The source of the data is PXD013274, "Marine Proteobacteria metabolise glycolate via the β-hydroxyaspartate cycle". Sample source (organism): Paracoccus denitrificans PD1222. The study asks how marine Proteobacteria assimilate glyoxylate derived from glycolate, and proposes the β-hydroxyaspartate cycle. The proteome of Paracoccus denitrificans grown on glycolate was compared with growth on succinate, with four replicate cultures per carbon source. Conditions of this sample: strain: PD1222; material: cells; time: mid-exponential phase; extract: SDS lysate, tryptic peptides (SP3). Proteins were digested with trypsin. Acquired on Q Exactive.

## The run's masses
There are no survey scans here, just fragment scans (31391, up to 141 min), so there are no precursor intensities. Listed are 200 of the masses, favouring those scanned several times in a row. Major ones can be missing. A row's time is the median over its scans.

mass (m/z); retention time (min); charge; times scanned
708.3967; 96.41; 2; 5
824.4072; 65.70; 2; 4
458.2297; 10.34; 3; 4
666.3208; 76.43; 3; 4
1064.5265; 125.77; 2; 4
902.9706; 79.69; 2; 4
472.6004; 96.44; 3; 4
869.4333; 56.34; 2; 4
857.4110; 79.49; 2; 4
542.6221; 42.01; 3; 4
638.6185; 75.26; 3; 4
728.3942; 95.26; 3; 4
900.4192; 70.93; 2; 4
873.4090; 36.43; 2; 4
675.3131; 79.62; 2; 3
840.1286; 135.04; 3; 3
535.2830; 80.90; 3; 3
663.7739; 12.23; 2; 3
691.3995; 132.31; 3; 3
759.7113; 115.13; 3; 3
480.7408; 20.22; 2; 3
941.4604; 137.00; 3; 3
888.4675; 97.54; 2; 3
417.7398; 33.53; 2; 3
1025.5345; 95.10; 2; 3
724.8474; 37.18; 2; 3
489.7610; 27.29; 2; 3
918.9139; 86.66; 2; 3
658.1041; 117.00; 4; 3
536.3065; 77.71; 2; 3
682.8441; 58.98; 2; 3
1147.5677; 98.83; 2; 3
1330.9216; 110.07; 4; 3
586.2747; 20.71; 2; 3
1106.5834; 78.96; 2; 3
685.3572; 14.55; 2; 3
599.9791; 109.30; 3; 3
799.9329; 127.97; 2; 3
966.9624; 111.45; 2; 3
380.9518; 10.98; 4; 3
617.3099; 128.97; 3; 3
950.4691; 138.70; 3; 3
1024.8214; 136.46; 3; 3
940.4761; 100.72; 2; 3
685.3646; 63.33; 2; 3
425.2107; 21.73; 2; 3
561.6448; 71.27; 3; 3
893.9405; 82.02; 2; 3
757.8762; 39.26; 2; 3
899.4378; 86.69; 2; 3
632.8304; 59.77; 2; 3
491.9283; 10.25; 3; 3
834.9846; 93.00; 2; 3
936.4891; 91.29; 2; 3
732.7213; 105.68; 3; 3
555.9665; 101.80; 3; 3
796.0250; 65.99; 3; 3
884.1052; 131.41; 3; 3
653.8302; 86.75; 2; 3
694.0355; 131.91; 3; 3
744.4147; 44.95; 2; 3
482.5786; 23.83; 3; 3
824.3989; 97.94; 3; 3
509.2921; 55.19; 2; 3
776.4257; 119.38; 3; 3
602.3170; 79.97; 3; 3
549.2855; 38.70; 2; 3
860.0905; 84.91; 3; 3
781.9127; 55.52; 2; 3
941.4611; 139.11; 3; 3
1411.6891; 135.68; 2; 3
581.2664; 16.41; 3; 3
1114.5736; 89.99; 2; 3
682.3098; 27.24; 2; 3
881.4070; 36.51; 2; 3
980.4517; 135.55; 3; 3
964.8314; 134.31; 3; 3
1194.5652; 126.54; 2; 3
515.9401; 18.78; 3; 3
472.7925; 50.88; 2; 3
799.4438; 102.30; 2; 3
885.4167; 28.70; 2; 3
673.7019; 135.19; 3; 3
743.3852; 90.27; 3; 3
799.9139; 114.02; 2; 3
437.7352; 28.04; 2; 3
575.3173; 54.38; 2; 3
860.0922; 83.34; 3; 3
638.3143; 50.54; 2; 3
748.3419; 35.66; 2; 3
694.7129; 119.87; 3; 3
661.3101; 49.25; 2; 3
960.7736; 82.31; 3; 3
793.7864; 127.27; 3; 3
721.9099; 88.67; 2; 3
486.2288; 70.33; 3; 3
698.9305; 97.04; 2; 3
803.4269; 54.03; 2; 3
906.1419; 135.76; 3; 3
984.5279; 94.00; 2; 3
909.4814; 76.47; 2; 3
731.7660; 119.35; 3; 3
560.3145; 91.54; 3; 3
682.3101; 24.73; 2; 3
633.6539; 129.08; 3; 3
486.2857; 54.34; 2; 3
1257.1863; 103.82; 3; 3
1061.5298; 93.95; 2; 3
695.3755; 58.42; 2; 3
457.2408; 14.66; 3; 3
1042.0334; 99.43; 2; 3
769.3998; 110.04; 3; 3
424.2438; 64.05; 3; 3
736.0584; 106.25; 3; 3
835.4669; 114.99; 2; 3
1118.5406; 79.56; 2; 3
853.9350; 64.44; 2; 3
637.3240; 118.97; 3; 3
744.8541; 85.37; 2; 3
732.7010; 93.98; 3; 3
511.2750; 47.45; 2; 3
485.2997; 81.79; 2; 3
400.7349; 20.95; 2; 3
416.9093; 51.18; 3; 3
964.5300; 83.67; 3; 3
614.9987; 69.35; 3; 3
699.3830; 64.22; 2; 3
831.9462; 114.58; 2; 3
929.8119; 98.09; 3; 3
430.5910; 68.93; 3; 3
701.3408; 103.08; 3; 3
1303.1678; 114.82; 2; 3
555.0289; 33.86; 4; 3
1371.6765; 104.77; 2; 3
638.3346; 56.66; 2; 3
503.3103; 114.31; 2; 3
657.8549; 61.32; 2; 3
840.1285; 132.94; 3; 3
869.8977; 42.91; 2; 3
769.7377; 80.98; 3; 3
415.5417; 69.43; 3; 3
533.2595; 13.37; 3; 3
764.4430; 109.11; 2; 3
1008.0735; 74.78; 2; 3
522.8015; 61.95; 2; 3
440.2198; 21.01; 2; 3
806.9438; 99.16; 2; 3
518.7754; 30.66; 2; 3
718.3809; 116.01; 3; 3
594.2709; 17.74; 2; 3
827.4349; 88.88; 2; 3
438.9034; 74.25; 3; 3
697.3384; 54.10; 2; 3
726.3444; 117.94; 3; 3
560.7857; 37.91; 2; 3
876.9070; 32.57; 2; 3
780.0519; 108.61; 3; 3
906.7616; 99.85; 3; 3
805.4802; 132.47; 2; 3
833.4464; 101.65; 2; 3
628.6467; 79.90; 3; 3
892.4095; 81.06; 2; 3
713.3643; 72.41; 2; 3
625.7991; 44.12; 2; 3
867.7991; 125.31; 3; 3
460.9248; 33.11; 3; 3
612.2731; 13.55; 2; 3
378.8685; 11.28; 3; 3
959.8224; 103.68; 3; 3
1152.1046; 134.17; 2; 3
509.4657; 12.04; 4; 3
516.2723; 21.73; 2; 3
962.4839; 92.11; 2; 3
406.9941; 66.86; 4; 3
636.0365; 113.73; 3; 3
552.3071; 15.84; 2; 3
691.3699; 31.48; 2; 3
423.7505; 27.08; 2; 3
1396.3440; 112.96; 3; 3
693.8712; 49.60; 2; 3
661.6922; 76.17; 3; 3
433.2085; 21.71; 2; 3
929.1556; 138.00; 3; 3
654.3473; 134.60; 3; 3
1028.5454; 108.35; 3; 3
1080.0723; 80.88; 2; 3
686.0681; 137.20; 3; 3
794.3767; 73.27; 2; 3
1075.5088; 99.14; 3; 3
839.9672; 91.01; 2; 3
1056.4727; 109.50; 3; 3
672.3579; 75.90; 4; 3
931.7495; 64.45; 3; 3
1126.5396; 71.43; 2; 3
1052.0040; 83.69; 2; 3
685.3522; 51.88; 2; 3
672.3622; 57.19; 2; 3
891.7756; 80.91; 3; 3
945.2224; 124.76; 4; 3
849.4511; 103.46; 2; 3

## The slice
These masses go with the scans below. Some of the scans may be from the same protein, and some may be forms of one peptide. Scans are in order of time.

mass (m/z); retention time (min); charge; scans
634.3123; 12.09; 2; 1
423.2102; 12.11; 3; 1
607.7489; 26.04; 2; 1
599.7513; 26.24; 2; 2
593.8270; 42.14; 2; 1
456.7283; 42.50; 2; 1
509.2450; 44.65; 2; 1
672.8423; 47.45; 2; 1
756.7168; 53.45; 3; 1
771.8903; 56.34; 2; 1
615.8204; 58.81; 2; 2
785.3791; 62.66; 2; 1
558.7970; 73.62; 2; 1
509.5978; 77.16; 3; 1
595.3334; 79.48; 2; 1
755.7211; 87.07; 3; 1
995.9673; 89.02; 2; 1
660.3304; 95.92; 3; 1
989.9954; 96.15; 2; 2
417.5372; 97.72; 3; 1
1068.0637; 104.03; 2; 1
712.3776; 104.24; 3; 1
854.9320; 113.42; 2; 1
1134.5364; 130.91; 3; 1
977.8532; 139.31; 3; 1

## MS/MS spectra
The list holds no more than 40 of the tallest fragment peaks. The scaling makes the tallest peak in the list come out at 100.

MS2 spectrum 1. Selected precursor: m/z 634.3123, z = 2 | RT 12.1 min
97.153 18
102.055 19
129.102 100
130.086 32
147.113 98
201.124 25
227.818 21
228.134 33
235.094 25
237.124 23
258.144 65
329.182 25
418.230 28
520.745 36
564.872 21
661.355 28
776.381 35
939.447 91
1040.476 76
Peptide matches:
1) AGVTYDKDAAEK [very high, 99%]
Explained peaks: 129.102 [y1-H2O]; 147.113 [y1]; 939.447 [y8]; 1040.476 [y9]; 258.144 [y2-H2O]; 520.745 [y9^2]; 776.381 [y7]; 228.134 [b3]; 130.086 [y1-NH3]; 661.355 [y6]; 418.230 [y4]; 329.182 [b4]; 201.124 [VT internal]; 102.055 [Imm-E]

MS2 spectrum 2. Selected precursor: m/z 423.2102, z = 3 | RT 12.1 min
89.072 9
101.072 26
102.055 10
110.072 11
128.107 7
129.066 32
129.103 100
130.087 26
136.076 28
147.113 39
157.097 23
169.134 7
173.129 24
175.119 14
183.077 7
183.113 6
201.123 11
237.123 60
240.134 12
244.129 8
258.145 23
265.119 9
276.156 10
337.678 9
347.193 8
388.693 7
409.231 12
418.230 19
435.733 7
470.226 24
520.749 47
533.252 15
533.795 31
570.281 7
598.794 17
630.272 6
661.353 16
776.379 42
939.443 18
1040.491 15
Same neutral mass as scan 1, at another charge and at about the same time. Recurring here: scan 1's y1, y4, y6, y7, y8, y9 and y9^2.
Peptide matches:
1) AGVTYDKDAAEK [very high, 99%]
Explained peaks: 129.103 [y1-H2O]; 237.123 [TY-CO internal]; 520.749 [y9^2]; 776.379 [y7]; 147.113 [y1]; 129.066 [b2]; 136.076 [Imm-Y]; 101.072 [a2]; 130.087 [y1-NH3]; 173.129 [VT-CO internal]; 470.226 [y8^2]; 157.097 [GV internal]; 258.145 [y2-H2O]; 418.230 [y4]; 939.443 [y8]; 598.794 [y11^2]; 661.353 [y6]; 1040.491 [y9]; 533.252 [y5]; 201.123 [VT internal]; 276.156 [y2]; 102.055 [Imm-E]; 265.119 [TY internal]; 347.193 [y3]; 244.129 [DK internal]; 388.693 [y7^2]; 570.281 [y10^2]; 183.113 [VT-H2O internal]

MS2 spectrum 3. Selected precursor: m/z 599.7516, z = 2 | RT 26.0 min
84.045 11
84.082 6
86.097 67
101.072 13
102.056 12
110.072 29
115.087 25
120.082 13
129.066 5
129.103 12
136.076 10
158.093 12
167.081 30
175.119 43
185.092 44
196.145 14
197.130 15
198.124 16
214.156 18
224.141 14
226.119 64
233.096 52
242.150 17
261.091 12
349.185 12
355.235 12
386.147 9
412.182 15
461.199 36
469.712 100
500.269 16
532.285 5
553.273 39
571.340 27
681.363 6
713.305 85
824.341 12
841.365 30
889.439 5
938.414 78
Peptide matches:
1) EMPQC[Carbamidomethyl]GFSSR [very high, 99%]
Explained peaks: 469.712 [y8^2]; 713.305 [y6]; 938.414 [y8]; 226.119 [PQ internal]; 233.096 [a2]; 175.119 [y1]; 553.273 [y5]; 461.199 [y8-NH3^2]; 841.365 [y7]; 198.124 [PQ-CO internal]; 412.182 [y7-H2O^2]; 101.072 [Imm-Q]; 120.082 [Imm-F]; 102.056 [a1]; 349.185 [y3]; 824.341 [y7-NH3]; 158.093 [y1-NH3]; 261.091 [b2]; 84.045 [Imm-E-H2O]; 386.147 [PQC[Carbamidomethyl] internal]

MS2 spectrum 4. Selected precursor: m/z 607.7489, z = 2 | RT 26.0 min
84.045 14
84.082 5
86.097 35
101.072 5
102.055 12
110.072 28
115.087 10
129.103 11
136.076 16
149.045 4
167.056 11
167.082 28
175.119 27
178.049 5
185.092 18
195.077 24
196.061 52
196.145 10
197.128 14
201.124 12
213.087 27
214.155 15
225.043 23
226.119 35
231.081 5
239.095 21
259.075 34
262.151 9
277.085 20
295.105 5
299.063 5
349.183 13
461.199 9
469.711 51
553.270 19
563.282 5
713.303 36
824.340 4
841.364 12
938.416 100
Relative to scan 3, the neutral mass is about 15.99 Da heavier. The peaks in common include that scan's y1, y3, y5, y6, y7, y8 and y8^2. Moved by the same mass: scan 3's b2 to 277.085.
Peptide matches:
1) EM[Oxidation]PQC[Carbamidomethyl]GFSSR [very high, 99%]
Explained peaks: 938.416 [y8]; 469.711 [y8^2]; 713.303 [y6]; 226.119 [PQ internal]; 259.075 [b2-H2O]; 213.087 [b2-CH4SO]; 175.119 [y1]; 277.085 [b2]; 553.270 [y5]; 84.045 [Imm-E-H2O]; 349.183 [y3]; 841.364 [y7]; 102.055 [a1]; 461.199 [y8-NH3^2]; 262.151 [y2]; 101.072 [Imm-Q]; 824.340 [y7-NH3]

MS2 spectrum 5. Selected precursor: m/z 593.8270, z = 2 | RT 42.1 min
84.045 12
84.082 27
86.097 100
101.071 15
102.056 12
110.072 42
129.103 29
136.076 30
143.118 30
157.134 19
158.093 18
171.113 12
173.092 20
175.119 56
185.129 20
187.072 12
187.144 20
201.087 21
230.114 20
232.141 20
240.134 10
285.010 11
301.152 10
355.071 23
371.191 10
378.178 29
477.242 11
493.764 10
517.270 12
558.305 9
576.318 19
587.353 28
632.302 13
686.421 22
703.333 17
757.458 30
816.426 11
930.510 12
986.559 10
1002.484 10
Peptide matches:
1) AETQAVAEVIR [very high, 99%]
Explained peaks: 86.097 [Imm-L/I]; 175.119 [y1]; 757.458 [y7]; 587.353 [y5]; 686.421 [y6]; 201.087 [b2]; 173.092 [a2]; 158.093 [y1-NH3]; 101.071 [Imm-Q]; 84.045 [Imm-E-H2O]; 102.056 [Imm-E]; 986.559 [y9]; 371.191 [AVAE internal]; 301.152 [TQA internal]; 558.305 [y10^2]

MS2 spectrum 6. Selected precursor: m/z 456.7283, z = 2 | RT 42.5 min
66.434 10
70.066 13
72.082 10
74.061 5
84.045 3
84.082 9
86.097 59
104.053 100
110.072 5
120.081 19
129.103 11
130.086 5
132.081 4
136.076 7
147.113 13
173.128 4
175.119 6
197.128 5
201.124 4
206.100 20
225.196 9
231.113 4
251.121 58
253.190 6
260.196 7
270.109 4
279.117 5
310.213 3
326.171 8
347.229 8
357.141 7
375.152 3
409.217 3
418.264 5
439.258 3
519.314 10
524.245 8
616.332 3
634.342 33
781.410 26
Peptide matches:
1) MFDTASLK [very high, 99%]
Explained peaks: 104.053 [Imm-M]; 86.097 [Imm-L/I]; 251.121 [a2]; 634.342 [y6]; 781.410 [y7]; 120.081 [Imm-F]; 147.113 [y1]; 129.103 [y1-H2O]; 519.314 [y5]; 84.082 [Imm-K-NH3]; 347.229 [y3]; 260.196 [y2]; 418.264 [y4]; 130.086 [y1-NH3]; 279.117 [b2]; 74.061 [Imm-T]; 201.124 [y4-NH3^2]; 375.152 [DTAS internal]; 616.332 [y6-H2O]

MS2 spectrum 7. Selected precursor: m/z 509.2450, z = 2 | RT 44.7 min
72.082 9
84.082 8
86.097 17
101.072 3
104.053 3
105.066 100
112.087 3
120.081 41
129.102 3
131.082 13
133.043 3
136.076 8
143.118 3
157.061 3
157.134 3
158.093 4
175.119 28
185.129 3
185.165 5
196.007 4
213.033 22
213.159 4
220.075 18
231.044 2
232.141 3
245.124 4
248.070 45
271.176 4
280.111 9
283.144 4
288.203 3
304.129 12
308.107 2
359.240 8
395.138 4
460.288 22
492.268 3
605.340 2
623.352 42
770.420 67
Peptide matches:
1) SC[Carbamidomethyl]FYTAIR [high, 95%]
Explained peaks: 770.420 [y6]; 248.070 [b2]; 623.352 [y5]; 120.081 [Imm-F]; 175.119 [y1]; 460.288 [y4]; 220.075 [a2]; 86.097 [Imm-L/I]; 280.111 [C[Carbamidomethyl]F-CO internal]; 136.076 [Imm-Y]; 359.240 [y3]; 271.176 [y2-NH3]; 395.138 [b3]; 158.093 [y1-NH3]; 133.043 [Imm-C(cam)]; 288.203 [y2]; 112.087 [Imm-R-NH3]; 185.129 [AI internal]; 157.134 [AI-CO internal]; 308.107 [C[Carbamidomethyl]F internal]; 605.340 [y5-H2O]

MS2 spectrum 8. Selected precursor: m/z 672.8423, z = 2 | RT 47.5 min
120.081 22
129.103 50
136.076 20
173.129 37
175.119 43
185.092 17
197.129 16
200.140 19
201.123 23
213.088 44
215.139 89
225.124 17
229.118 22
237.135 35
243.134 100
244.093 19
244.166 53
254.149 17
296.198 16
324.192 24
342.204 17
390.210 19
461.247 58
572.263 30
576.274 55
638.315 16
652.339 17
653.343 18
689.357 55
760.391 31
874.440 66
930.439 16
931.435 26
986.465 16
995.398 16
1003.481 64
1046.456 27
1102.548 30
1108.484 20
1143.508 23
Peptide matches:
1) ELVENALDAGASR [very high, 99%]
Explained peaks: 243.134 [b2]; 215.139 [a2]; 874.440 [y9]; 1003.481 [y10]; 461.247 [y5]; 689.357 [y7]; 576.274 [y6]; 175.119 [y1]; 760.391 [y8]; 1102.548 [y11]; 324.192 [b3-H2O]; 201.123 [VE-CO internal]; 229.118 [VE internal]; 244.093 [EN internal]; 390.210 [y4]; 342.204 [b3]; 225.124 [b2-H2O]; 638.315 [b6-H2O]

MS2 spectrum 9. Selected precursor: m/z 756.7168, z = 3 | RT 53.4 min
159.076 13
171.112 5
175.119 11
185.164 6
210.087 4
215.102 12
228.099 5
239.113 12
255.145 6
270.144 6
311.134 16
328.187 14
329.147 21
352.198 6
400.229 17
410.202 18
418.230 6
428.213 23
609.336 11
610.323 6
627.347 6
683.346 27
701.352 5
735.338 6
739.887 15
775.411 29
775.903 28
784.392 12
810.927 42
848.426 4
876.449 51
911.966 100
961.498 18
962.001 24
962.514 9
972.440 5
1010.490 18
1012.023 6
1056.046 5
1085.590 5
Peptide matches:
1) ASSTVAMAALGAARPEPASEQPR [very high, 99%]
Explained peaks: 911.966 [y18^2]; 876.449 [y17^2]; 810.927 [y16^2]; 775.411 [y15^2]; 683.346 [y13^2]; 962.001 [y19^2 M+1]; 428.213 [b5-H2O]; 329.147 [b4-H2O]; 961.498 [y19^2]; 1010.490 [y9]; 400.229 [y3]; 739.887 [y14^2]; 159.076 [b2]; 784.392 [y7]; 175.119 [y1]; 255.145 [y2-NH3]; 1012.023 [y20^2]; 228.099 [b3-H2O]; 171.112 [VA internal]

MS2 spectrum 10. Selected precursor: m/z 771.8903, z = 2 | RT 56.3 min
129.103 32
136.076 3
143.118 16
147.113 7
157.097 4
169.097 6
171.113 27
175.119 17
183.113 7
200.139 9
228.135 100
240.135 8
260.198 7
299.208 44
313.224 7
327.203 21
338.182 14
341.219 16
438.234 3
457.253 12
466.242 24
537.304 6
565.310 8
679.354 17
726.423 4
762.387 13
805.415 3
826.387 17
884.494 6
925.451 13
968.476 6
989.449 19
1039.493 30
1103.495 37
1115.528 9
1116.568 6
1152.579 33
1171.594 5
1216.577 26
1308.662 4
Peptide matches:
1) VAGVLNYM[Oxidation]NVQYR [very high, 99%]
Explained peaks: 228.135 [b3]; 299.208 [a4]; 1103.495 [y8]; 1152.579 [y9-CH4SO]; 129.103 [GV-CO internal]; 1039.493 [y8-CH4SO]; 171.113 [b2]; 1216.577 [y9]; 466.242 [y3]; 327.203 [b4]; 989.449 [y7]; 826.387 [y6]; 175.119 [y1]; 679.354 [y5]; 143.118 [a2]; 341.219 [AGVL internal]; 338.182 [y2]; 762.387 [y6-CH4SO]; 925.451 [y7-CH4SO]; 200.139 [a3]; 565.310 [y4]; 537.304 [b6-NH3]; 157.097 [GV internal]; 136.076 [Imm-Y]

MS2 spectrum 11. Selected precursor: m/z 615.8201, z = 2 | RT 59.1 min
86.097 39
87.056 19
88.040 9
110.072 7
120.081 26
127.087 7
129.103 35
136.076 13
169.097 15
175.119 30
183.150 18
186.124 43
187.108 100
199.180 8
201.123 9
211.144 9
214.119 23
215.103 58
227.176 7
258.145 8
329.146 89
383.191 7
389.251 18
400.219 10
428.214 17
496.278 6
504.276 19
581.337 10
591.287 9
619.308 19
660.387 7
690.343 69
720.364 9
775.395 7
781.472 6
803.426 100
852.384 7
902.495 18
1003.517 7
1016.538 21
Peptide matches:
1) DVNVLADDTIR [very high, 99%]
Explained peaks: 803.426 [y7]; 187.108 [a2]; 329.146 [b3]; 690.343 [y6]; 215.103 [b2]; 186.124 [VN-CO internal]; 86.097 [Imm-L/I]; 175.119 [y1]; 214.119 [VN internal]; 1016.538 [y9]; 619.308 [y5]; 87.056 [Imm-N]; 504.276 [y4]; 902.495 [y8]; 389.251 [y3]; 428.214 [b4]; 400.219 [a4]; 88.040 [a1]

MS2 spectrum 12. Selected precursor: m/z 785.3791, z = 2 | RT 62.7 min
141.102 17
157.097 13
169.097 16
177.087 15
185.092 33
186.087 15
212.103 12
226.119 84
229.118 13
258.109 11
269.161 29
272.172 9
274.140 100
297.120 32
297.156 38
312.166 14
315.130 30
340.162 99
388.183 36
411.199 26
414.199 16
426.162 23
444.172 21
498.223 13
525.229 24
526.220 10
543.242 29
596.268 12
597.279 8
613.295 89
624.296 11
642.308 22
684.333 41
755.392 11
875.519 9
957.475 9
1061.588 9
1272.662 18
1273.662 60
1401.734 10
Peptide matches:
1) EGQEVVIMAPQNPSA [very high, 99%]
Explained peaks: 274.140 [y3]; 340.162 [PQN internal]; 613.295 [y6]; 226.119 [PQ internal]; 684.333 [y7]; 297.156 [APQ internal]; 388.183 [y4]; 185.092 [PS internal]; 297.120 [b3-H2O]; 315.130 [b3]; 543.242 [b5]; 411.199 [APQN internal]; 525.229 [b5-H2O]; 426.162 [b4-H2O]; 642.308 [b6]; 444.172 [b4]; 141.102 [AP-CO internal]; 169.097 [AP internal]; 414.199 [GQEV internal]; 177.087 [y2]; 186.087 [GQ internal]; 157.097 [PS-CO internal]; 229.118 [EV internal]; 596.268 [y6-NH3]; 212.103 [NP internal]; 258.109 [QE internal]; 624.296 [b6-H2O]; 755.392 [b7]; 526.220 [b5-NH3]; 957.475 [b9]

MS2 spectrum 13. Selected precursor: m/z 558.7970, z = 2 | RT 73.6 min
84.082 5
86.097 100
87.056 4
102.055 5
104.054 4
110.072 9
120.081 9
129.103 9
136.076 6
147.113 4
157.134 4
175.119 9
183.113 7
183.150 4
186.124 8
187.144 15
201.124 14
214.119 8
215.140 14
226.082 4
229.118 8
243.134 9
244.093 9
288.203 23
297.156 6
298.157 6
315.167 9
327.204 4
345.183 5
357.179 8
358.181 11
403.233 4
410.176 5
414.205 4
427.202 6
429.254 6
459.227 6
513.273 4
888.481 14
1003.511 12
Peptide matches:
1) IDGSDLLDIR [very high, 99%]
Explained peaks: 86.097 [Imm-L/I]; 288.203 [y2]; 888.481 [y8]; 201.124 [a2]; 1003.511 [y9]; 175.119 [y1]; 229.118 [b2]; 403.233 [y3]

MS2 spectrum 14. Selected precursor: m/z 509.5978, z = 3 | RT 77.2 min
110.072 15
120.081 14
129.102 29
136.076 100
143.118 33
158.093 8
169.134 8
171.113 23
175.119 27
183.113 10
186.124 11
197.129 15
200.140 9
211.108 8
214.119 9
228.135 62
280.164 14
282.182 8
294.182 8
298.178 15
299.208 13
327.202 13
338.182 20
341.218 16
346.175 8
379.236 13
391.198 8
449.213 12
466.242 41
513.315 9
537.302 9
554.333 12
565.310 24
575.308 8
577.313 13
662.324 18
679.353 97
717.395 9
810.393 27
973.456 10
Relative to scan 10, this peptide measures about 15.99 Da lighter. Recurring here: scan 10's b2, b3, b4, y1, y2, y3, y4 and y5. Shifted by that mass: scan 10's y6 to 810.393, y7 to 973.456.
Peptide matches:
1) VAGVLNYMNVQYR [very high, 99%]
Explained peaks: 136.076 [Imm-Y]; 679.353 [y5]; 228.135 [b3]; 466.242 [y3]; 143.118 [a2]; 810.393 [y6]; 175.119 [y1]; 565.310 [y4]; 171.113 [b2]; 338.182 [y2]; 662.324 [y5-NH3]; 341.218 [AGVL internal]; 299.208 [a4]; 327.202 [b4]; 449.213 [y3-NH3]; 554.333 [b6]; 186.124 [NV-CO internal]; 973.456 [y7]; 214.119 [NV internal]; 200.140 [a3]; 717.395 [b7]; 537.302 [b6-NH3]; 158.093 [y1-NH3]; 391.198 [LNY internal]

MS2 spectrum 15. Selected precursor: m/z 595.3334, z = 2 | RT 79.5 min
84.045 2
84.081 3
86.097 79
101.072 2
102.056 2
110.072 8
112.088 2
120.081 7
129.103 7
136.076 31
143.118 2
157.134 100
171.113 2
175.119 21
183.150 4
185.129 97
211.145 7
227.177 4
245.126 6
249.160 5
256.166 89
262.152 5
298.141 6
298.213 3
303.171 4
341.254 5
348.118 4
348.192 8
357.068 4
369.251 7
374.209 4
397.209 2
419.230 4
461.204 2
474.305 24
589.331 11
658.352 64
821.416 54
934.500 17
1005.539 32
Peptide matches: unassigned

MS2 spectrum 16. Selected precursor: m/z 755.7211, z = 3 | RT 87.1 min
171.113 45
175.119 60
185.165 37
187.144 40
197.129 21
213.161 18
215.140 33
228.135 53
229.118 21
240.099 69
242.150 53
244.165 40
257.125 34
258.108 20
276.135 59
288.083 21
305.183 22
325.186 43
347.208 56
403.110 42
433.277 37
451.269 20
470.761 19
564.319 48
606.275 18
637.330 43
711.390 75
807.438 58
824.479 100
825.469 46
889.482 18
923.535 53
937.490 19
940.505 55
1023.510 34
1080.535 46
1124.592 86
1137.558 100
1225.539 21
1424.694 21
Peptide matches:
1) QQIQETIDGDDVVLFMKGTK [high, 90%]
Explained peaks: 824.479 [y7]; 711.390 [y6]; 240.099 [b2-NH3]; 807.438 [y7-NH3]; 923.535 [y8]; 564.319 [y5]; 403.110 [DGDD internal]; 433.277 [y4]; 257.125 [b2]; 305.183 [y3]; 288.083 [DGD internal]; 1225.539 [b11-H2O]; 1424.694 [y13]

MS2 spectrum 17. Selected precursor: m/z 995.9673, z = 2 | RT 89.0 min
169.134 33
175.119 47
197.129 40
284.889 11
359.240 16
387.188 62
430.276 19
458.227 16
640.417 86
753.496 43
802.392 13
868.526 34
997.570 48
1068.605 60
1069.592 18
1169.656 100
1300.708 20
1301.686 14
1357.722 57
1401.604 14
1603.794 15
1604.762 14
Peptide matches:
1) VSDDGC[Carbamidomethyl]GMTAEDLPLALAR [very high, 99%]
Explained peaks: 1169.656 [y11]; 640.417 [y6]; 1068.605 [y10]; 1357.722 [y13]; 997.570 [y9]; 175.119 [y1]; 753.496 [y7]; 868.526 [y8]; 1300.708 [y12]; 430.276 [y4]; 359.240 [y3]

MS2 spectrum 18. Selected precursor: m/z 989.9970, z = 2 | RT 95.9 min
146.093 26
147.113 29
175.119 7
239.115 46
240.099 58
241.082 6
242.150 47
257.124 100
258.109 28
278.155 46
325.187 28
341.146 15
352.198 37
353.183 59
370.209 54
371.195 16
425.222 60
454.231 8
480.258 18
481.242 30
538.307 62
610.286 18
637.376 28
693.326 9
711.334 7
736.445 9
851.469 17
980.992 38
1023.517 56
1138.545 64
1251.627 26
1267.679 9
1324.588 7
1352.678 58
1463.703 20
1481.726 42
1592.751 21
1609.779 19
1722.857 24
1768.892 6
Against scan 16, this peptide measures about 286.16 Da lighter. Recurring here: scan 16's b2. Shifted by that mass: scan 16's y4 to 147.113 (y1 here), y5 to 278.155 (y2 here), y6 to 425.222 (y3 here), y7 to 538.307 (y4 here), y8 to 637.376 (y5 here).
Peptide matches:
1) QQIQETIDGDDVVLFMK [very high, 99%]
Explained peaks: 257.124 [b2]; 1138.545 [y10]; 538.307 [y4]; 425.222 [y3]; 353.183 [b3-NH3]; 1352.678 [y12]; 240.099 [b2-NH3]; 1023.517 [y9]; 370.209 [b3]; 242.150 [QI internal]; 239.115 [b2-H2O]; 278.155 [y2]; 1481.726 [y13]; 980.992 [p-H2O^2]; 352.198 [b3-H2O]; 481.242 [b4-NH3]; 147.113 [y1]; 637.376 [y5]; 258.109 [QE internal]; 1251.627 [y11]; 1722.857 [y15]; 1592.751 [y14-NH3]; 1463.703 [y13-H2O]; 1609.779 [y14]; 610.286 [b5-NH3]; 480.258 [b4-H2O]; 851.469 [y7]; 371.195 [IQE internal]; 736.445 [y6]; 711.334 [b6-NH3]

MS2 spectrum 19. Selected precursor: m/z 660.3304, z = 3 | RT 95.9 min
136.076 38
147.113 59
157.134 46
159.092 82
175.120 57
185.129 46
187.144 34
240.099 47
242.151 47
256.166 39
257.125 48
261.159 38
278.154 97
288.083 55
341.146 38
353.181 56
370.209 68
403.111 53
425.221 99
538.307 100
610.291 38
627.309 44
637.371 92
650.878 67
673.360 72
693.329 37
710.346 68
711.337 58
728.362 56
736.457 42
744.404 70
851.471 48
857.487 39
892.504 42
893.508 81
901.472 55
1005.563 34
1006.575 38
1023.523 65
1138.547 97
Same neutral mass as scan 18, at another charge and at about the same time. Recurring here: scan 18's y1, y2, y3, y4, y5, y7, y9 and y10.
Peptide matches:
1) QQIQETIDGDDVVLFMK [very high, 99%]
Explained peaks: 538.307 [y4]; 425.221 [y3]; 278.154 [y2]; 1138.547 [y10]; 637.371 [y5]; 370.209 [b3]; 710.346 [b6-H2O]; 1023.523 [y9]; 147.113 [y1]; 711.337 [b6-NH3]; 353.181 [b3-NH3]; 728.362 [b6]; 288.083 [DGD internal]; 403.111 [DGDD internal]; 851.471 [y7]; 257.125 [b2]; 240.099 [b2-NH3]; 242.151 [QI internal]; 627.309 [b5]; 261.159 [LF internal]

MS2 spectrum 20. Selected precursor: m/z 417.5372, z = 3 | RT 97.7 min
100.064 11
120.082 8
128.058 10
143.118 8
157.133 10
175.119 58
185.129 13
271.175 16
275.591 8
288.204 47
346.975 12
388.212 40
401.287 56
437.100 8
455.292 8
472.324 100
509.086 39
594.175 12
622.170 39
Peptide matches:
1) MSADEMNALLR [moderate, 75%]
Explained peaks: 472.324 [y4]; 175.119 [y1]; 401.287 [y3]; 288.204 [y2]; 271.175 [y2-NH3]; 185.129 [AL internal]; 157.133 [AL-CO internal]; 455.292 [y4-NH3]

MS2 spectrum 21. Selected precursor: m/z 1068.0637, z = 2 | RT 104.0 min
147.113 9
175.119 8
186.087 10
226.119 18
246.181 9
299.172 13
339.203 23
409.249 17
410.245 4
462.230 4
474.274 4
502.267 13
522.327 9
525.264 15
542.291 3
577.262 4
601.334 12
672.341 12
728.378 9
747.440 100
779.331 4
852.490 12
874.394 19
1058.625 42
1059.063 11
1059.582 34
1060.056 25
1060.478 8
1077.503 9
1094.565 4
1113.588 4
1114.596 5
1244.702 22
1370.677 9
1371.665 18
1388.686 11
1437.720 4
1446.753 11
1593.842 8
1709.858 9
Peptide matches:
1) QGIKDFSDWPTIPQLYVK [very high, 99%]
Explained peaks: 747.440 [y6]; 1058.625 [y9]; 339.203 [IPQ internal]; 1244.702 [y10]; 874.394 [b8-NH3]; 1371.665 [b12-NH3]; 226.119 [PQ internal]; 409.249 [y3]; 525.264 [b5-NH3]; 299.172 [b3]; 502.267 [PQLY internal]; 601.334 [PQLYV internal]; 672.341 [b6-NH3]; 1388.686 [b12]; 1446.753 [y12]; 1059.063 [p-H2O^2]; 186.087 [b2]; 1077.503 [b9]; 147.113 [y1]; 1370.677 [b12-H2O]; 1709.858 [b15-NH3]; 522.327 [y4]; 246.181 [y2]; 1060.478 [b9-NH3]; 1593.842 [y13]; 410.245 [b4-NH3]; 542.291 [b5]

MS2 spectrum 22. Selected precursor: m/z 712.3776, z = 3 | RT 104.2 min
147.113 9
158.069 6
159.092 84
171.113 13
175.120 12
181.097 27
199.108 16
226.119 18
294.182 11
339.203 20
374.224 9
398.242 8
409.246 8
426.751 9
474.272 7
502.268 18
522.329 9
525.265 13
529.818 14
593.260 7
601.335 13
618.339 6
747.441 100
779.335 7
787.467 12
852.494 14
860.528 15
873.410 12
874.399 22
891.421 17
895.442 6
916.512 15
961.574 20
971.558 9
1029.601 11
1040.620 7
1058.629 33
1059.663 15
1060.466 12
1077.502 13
The same neutral mass as scan 21, in a different charge state and at about the same time. The peaks in common include that scan's b9, y1, y3, y4, y6 and y9.
Peptide matches:
1) QGIKDFSDWPTIPQLYVK [high, 90%]
Explained peaks: 747.441 [y6]; 159.092 [Imm-W]; 1058.629 [y9]; 181.097 [PT-H2O internal]; 874.399 [b8-NH3]; 961.574 [y8]; 339.203 [IPQ internal]; 226.119 [PQ internal]; 502.268 [PQLY internal]; 891.421 [b8]; 199.108 [PT internal]; 860.528 [y7]; 529.818 [y9^2]; 1077.502 [b9]; 525.265 [b5-NH3]; 601.335 [PQLYV internal]; 171.113 [GI internal]; 873.410 [b8-H2O]; 1060.466 [b9-NH3]; 522.329 [y4]; 147.113 [y1]; 374.224 [y6^2]; 409.246 [y3]; 1040.620 [y9-H2O]

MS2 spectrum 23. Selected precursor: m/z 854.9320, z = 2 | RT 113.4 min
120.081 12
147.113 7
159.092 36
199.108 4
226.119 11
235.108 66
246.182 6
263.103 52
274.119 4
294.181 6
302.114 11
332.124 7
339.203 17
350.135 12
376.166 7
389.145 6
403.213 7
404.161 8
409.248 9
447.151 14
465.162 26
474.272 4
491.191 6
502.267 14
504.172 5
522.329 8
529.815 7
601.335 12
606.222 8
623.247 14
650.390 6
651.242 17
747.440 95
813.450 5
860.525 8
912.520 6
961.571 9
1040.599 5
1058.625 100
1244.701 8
Against scan 22, this peptide measures about 426.26 Da lighter. Recurring here: that scan's y1, y3, y4, y6, y7, y8, y9 and y9^2. Moved by the same mass: that scan's b8 to 465.162 (b4 here), b9 to 651.242 (b5 here).
Peptide matches:
1) DFSDWPTIPQLYVK [very high, 99%]
Explained peaks: 1058.625 [y9]; 747.440 [y6]; 235.108 [a2]; 263.103 [b2]; 159.092 [Imm-W]; 465.162 [b4]; 339.203 [IPQ internal]; 651.242 [b5]; 502.267 [PQLY internal]; 447.151 [b4-H2O]; 623.247 [a5]; 601.335 [PQLYV internal]; 350.135 [b3]; 120.081 [Imm-F]; 226.119 [PQ internal]; 302.114 [DW internal]; 409.248 [y3]; 961.571 [y8]; 522.329 [y4]; 1244.701 [y10]; 860.525 [y7]; 332.124 [b3-H2O]; 147.113 [y1]; 529.815 [y9^2]; 650.390 [y5]; 389.145 [SDW internal]; 246.182 [y2]; 199.108 [PT internal]; 274.119 [DW-CO internal]

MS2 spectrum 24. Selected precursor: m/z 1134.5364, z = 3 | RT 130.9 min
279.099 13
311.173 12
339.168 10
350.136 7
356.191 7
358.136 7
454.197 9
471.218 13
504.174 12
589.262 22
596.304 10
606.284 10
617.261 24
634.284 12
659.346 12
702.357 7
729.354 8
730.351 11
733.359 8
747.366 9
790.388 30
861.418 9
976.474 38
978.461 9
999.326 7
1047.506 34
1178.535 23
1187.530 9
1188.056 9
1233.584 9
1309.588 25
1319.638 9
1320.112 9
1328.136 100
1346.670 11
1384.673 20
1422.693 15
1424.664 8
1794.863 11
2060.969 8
Peptide matches:
1) YDANGLIPAIAQDHQSGEVLMMAWMNAEAVR [high, 90%]
Explained peaks: 1328.136 [y24^2]; 976.474 [y8]; 1047.506 [y9]; 790.388 [y7]; 1309.588 [y11]; 617.261 [b6-NH3]; 1178.535 [y10]; 1384.673 [y25^2]; 1422.693 [y12]; 279.099 [b2]; 634.284 [b6]; 504.174 [b5-NH3]; 659.346 [y6]; 730.351 [b7-NH3]; 1794.863 [y16]; 596.304 [PAIAQD internal]; 1187.530 [y21^2]; 747.366 [b7]; 1319.638 [y24-NH3^2]; 729.354 [b7-H2O]; 356.191 [ANGL internal]; 350.136 [b3]; 358.136 [DANG internal]

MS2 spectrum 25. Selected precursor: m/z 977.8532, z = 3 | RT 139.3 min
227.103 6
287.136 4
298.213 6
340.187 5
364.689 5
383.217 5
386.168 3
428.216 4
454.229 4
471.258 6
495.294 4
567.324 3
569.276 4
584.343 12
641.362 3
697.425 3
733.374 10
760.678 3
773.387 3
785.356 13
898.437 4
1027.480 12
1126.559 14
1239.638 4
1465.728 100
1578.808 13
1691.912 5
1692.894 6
Peptide matches:
1) AQLDATGIASQALLIPEIVELSEADAHR [high, 90%]
Explained peaks: 1465.728 [y13]; 1126.559 [y10]; 785.356 [y7]; 1578.808 [y14]; 1027.480 [y9]; 733.374 [y13^2]; 227.103 [PE internal]; 1692.894 [b17]; 298.213 [ALL internal]; 1691.912 [y15]; 340.187 [IPE internal]; 383.217 [y3]; 898.437 [y8]; 428.216 [b4]; 569.276 [y5]; 1239.638 [y11]; 287.136 [ASQ internal]

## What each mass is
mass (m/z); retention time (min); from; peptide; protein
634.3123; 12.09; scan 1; AGVTYDKDAAEK; Glutaredoxin (A1B1U9)
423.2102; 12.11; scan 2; AGVTYDKDAAEK; Glutaredoxin (A1B1U9)
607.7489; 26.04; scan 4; EM[Oxidation]PQC[Carbamidomethyl]GFSSR; Glutaredoxin (A1B1U9)
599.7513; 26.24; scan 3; EMPQC[Carbamidomethyl]GFSSR; Glutaredoxin (A1B1U9)
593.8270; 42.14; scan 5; AETQAVAEVIR; mutL
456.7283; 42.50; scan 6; MFDTASLK; hisI
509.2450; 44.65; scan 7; SC[Carbamidomethyl]FYTAIR; hisI
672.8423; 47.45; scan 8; ELVENALDAGASR; mutL
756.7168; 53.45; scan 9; ASSTVAMAALGAARPEPASEQPR; mutL
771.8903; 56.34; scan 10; VAGVLNYM[Oxidation]NVQYR; Glutaredoxin (A1B1U9)
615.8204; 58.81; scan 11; DVNVLADDTIR; Glutaredoxin (A1B1U9)
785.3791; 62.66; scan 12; EGQEVVIMAPQNPSA; hisI
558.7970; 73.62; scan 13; IDGSDLLDIR; mutL
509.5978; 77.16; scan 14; VAGVLNYMNVQYR; Glutaredoxin (A1B1U9)
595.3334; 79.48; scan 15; unknown; -
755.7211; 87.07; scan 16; QQIQETIDGDDVVLFMKGTK; Glutaredoxin (A1B1U9)
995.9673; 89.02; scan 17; VSDDGC[Carbamidomethyl]GMTAEDLPLALAR; mutL
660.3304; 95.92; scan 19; QQIQETIDGDDVVLFMK; Glutaredoxin (A1B1U9)
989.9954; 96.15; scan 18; QQIQETIDGDDVVLFMK; Glutaredoxin (A1B1U9)
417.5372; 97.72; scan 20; MSADEMNALLR (uncertain); mutL, if the peptide is right
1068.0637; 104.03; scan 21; QGIKDFSDWPTIPQLYVK; Glutaredoxin (A1B1U9)
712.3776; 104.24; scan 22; QGIKDFSDWPTIPQLYVK; Glutaredoxin (A1B1U9)
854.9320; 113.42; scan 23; DFSDWPTIPQLYVK; Glutaredoxin (A1B1U9)
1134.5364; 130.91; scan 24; YDANGLIPAIAQDHQSGEVLMMAWMNAEAVR; hisI
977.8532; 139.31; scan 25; AQLDATGIASQALLIPEIVELSEADAHR; mutL

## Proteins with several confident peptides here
- Scans 1, 2, 3, 4, 10, 11, 14, 16, 18, 19, 21, 22 and 23: 8 peptides of Glutaredoxin (Pden_1392, A1B1U9). These scans cover residues 6-77 and 103-114 of its 120 residues.
- Scans 5, 8, 9, 13, 17 and 25: 6 peptides of DNA mismatch repair protein MutL (mutL, A1B5K3). These scans cover residues 38-50, 65-83, 89-98, 172-182, 346-368 and 457-484 of its 606 residues. Scan 20 may belong here too.
- Scans 6, 7, 12 and 24: 4 peptides of Phosphoribosyl-AMP cyclohydrolase (hisI, A1B9F2). These scans cover residues 1-39 and 99-121 of its 121 residues.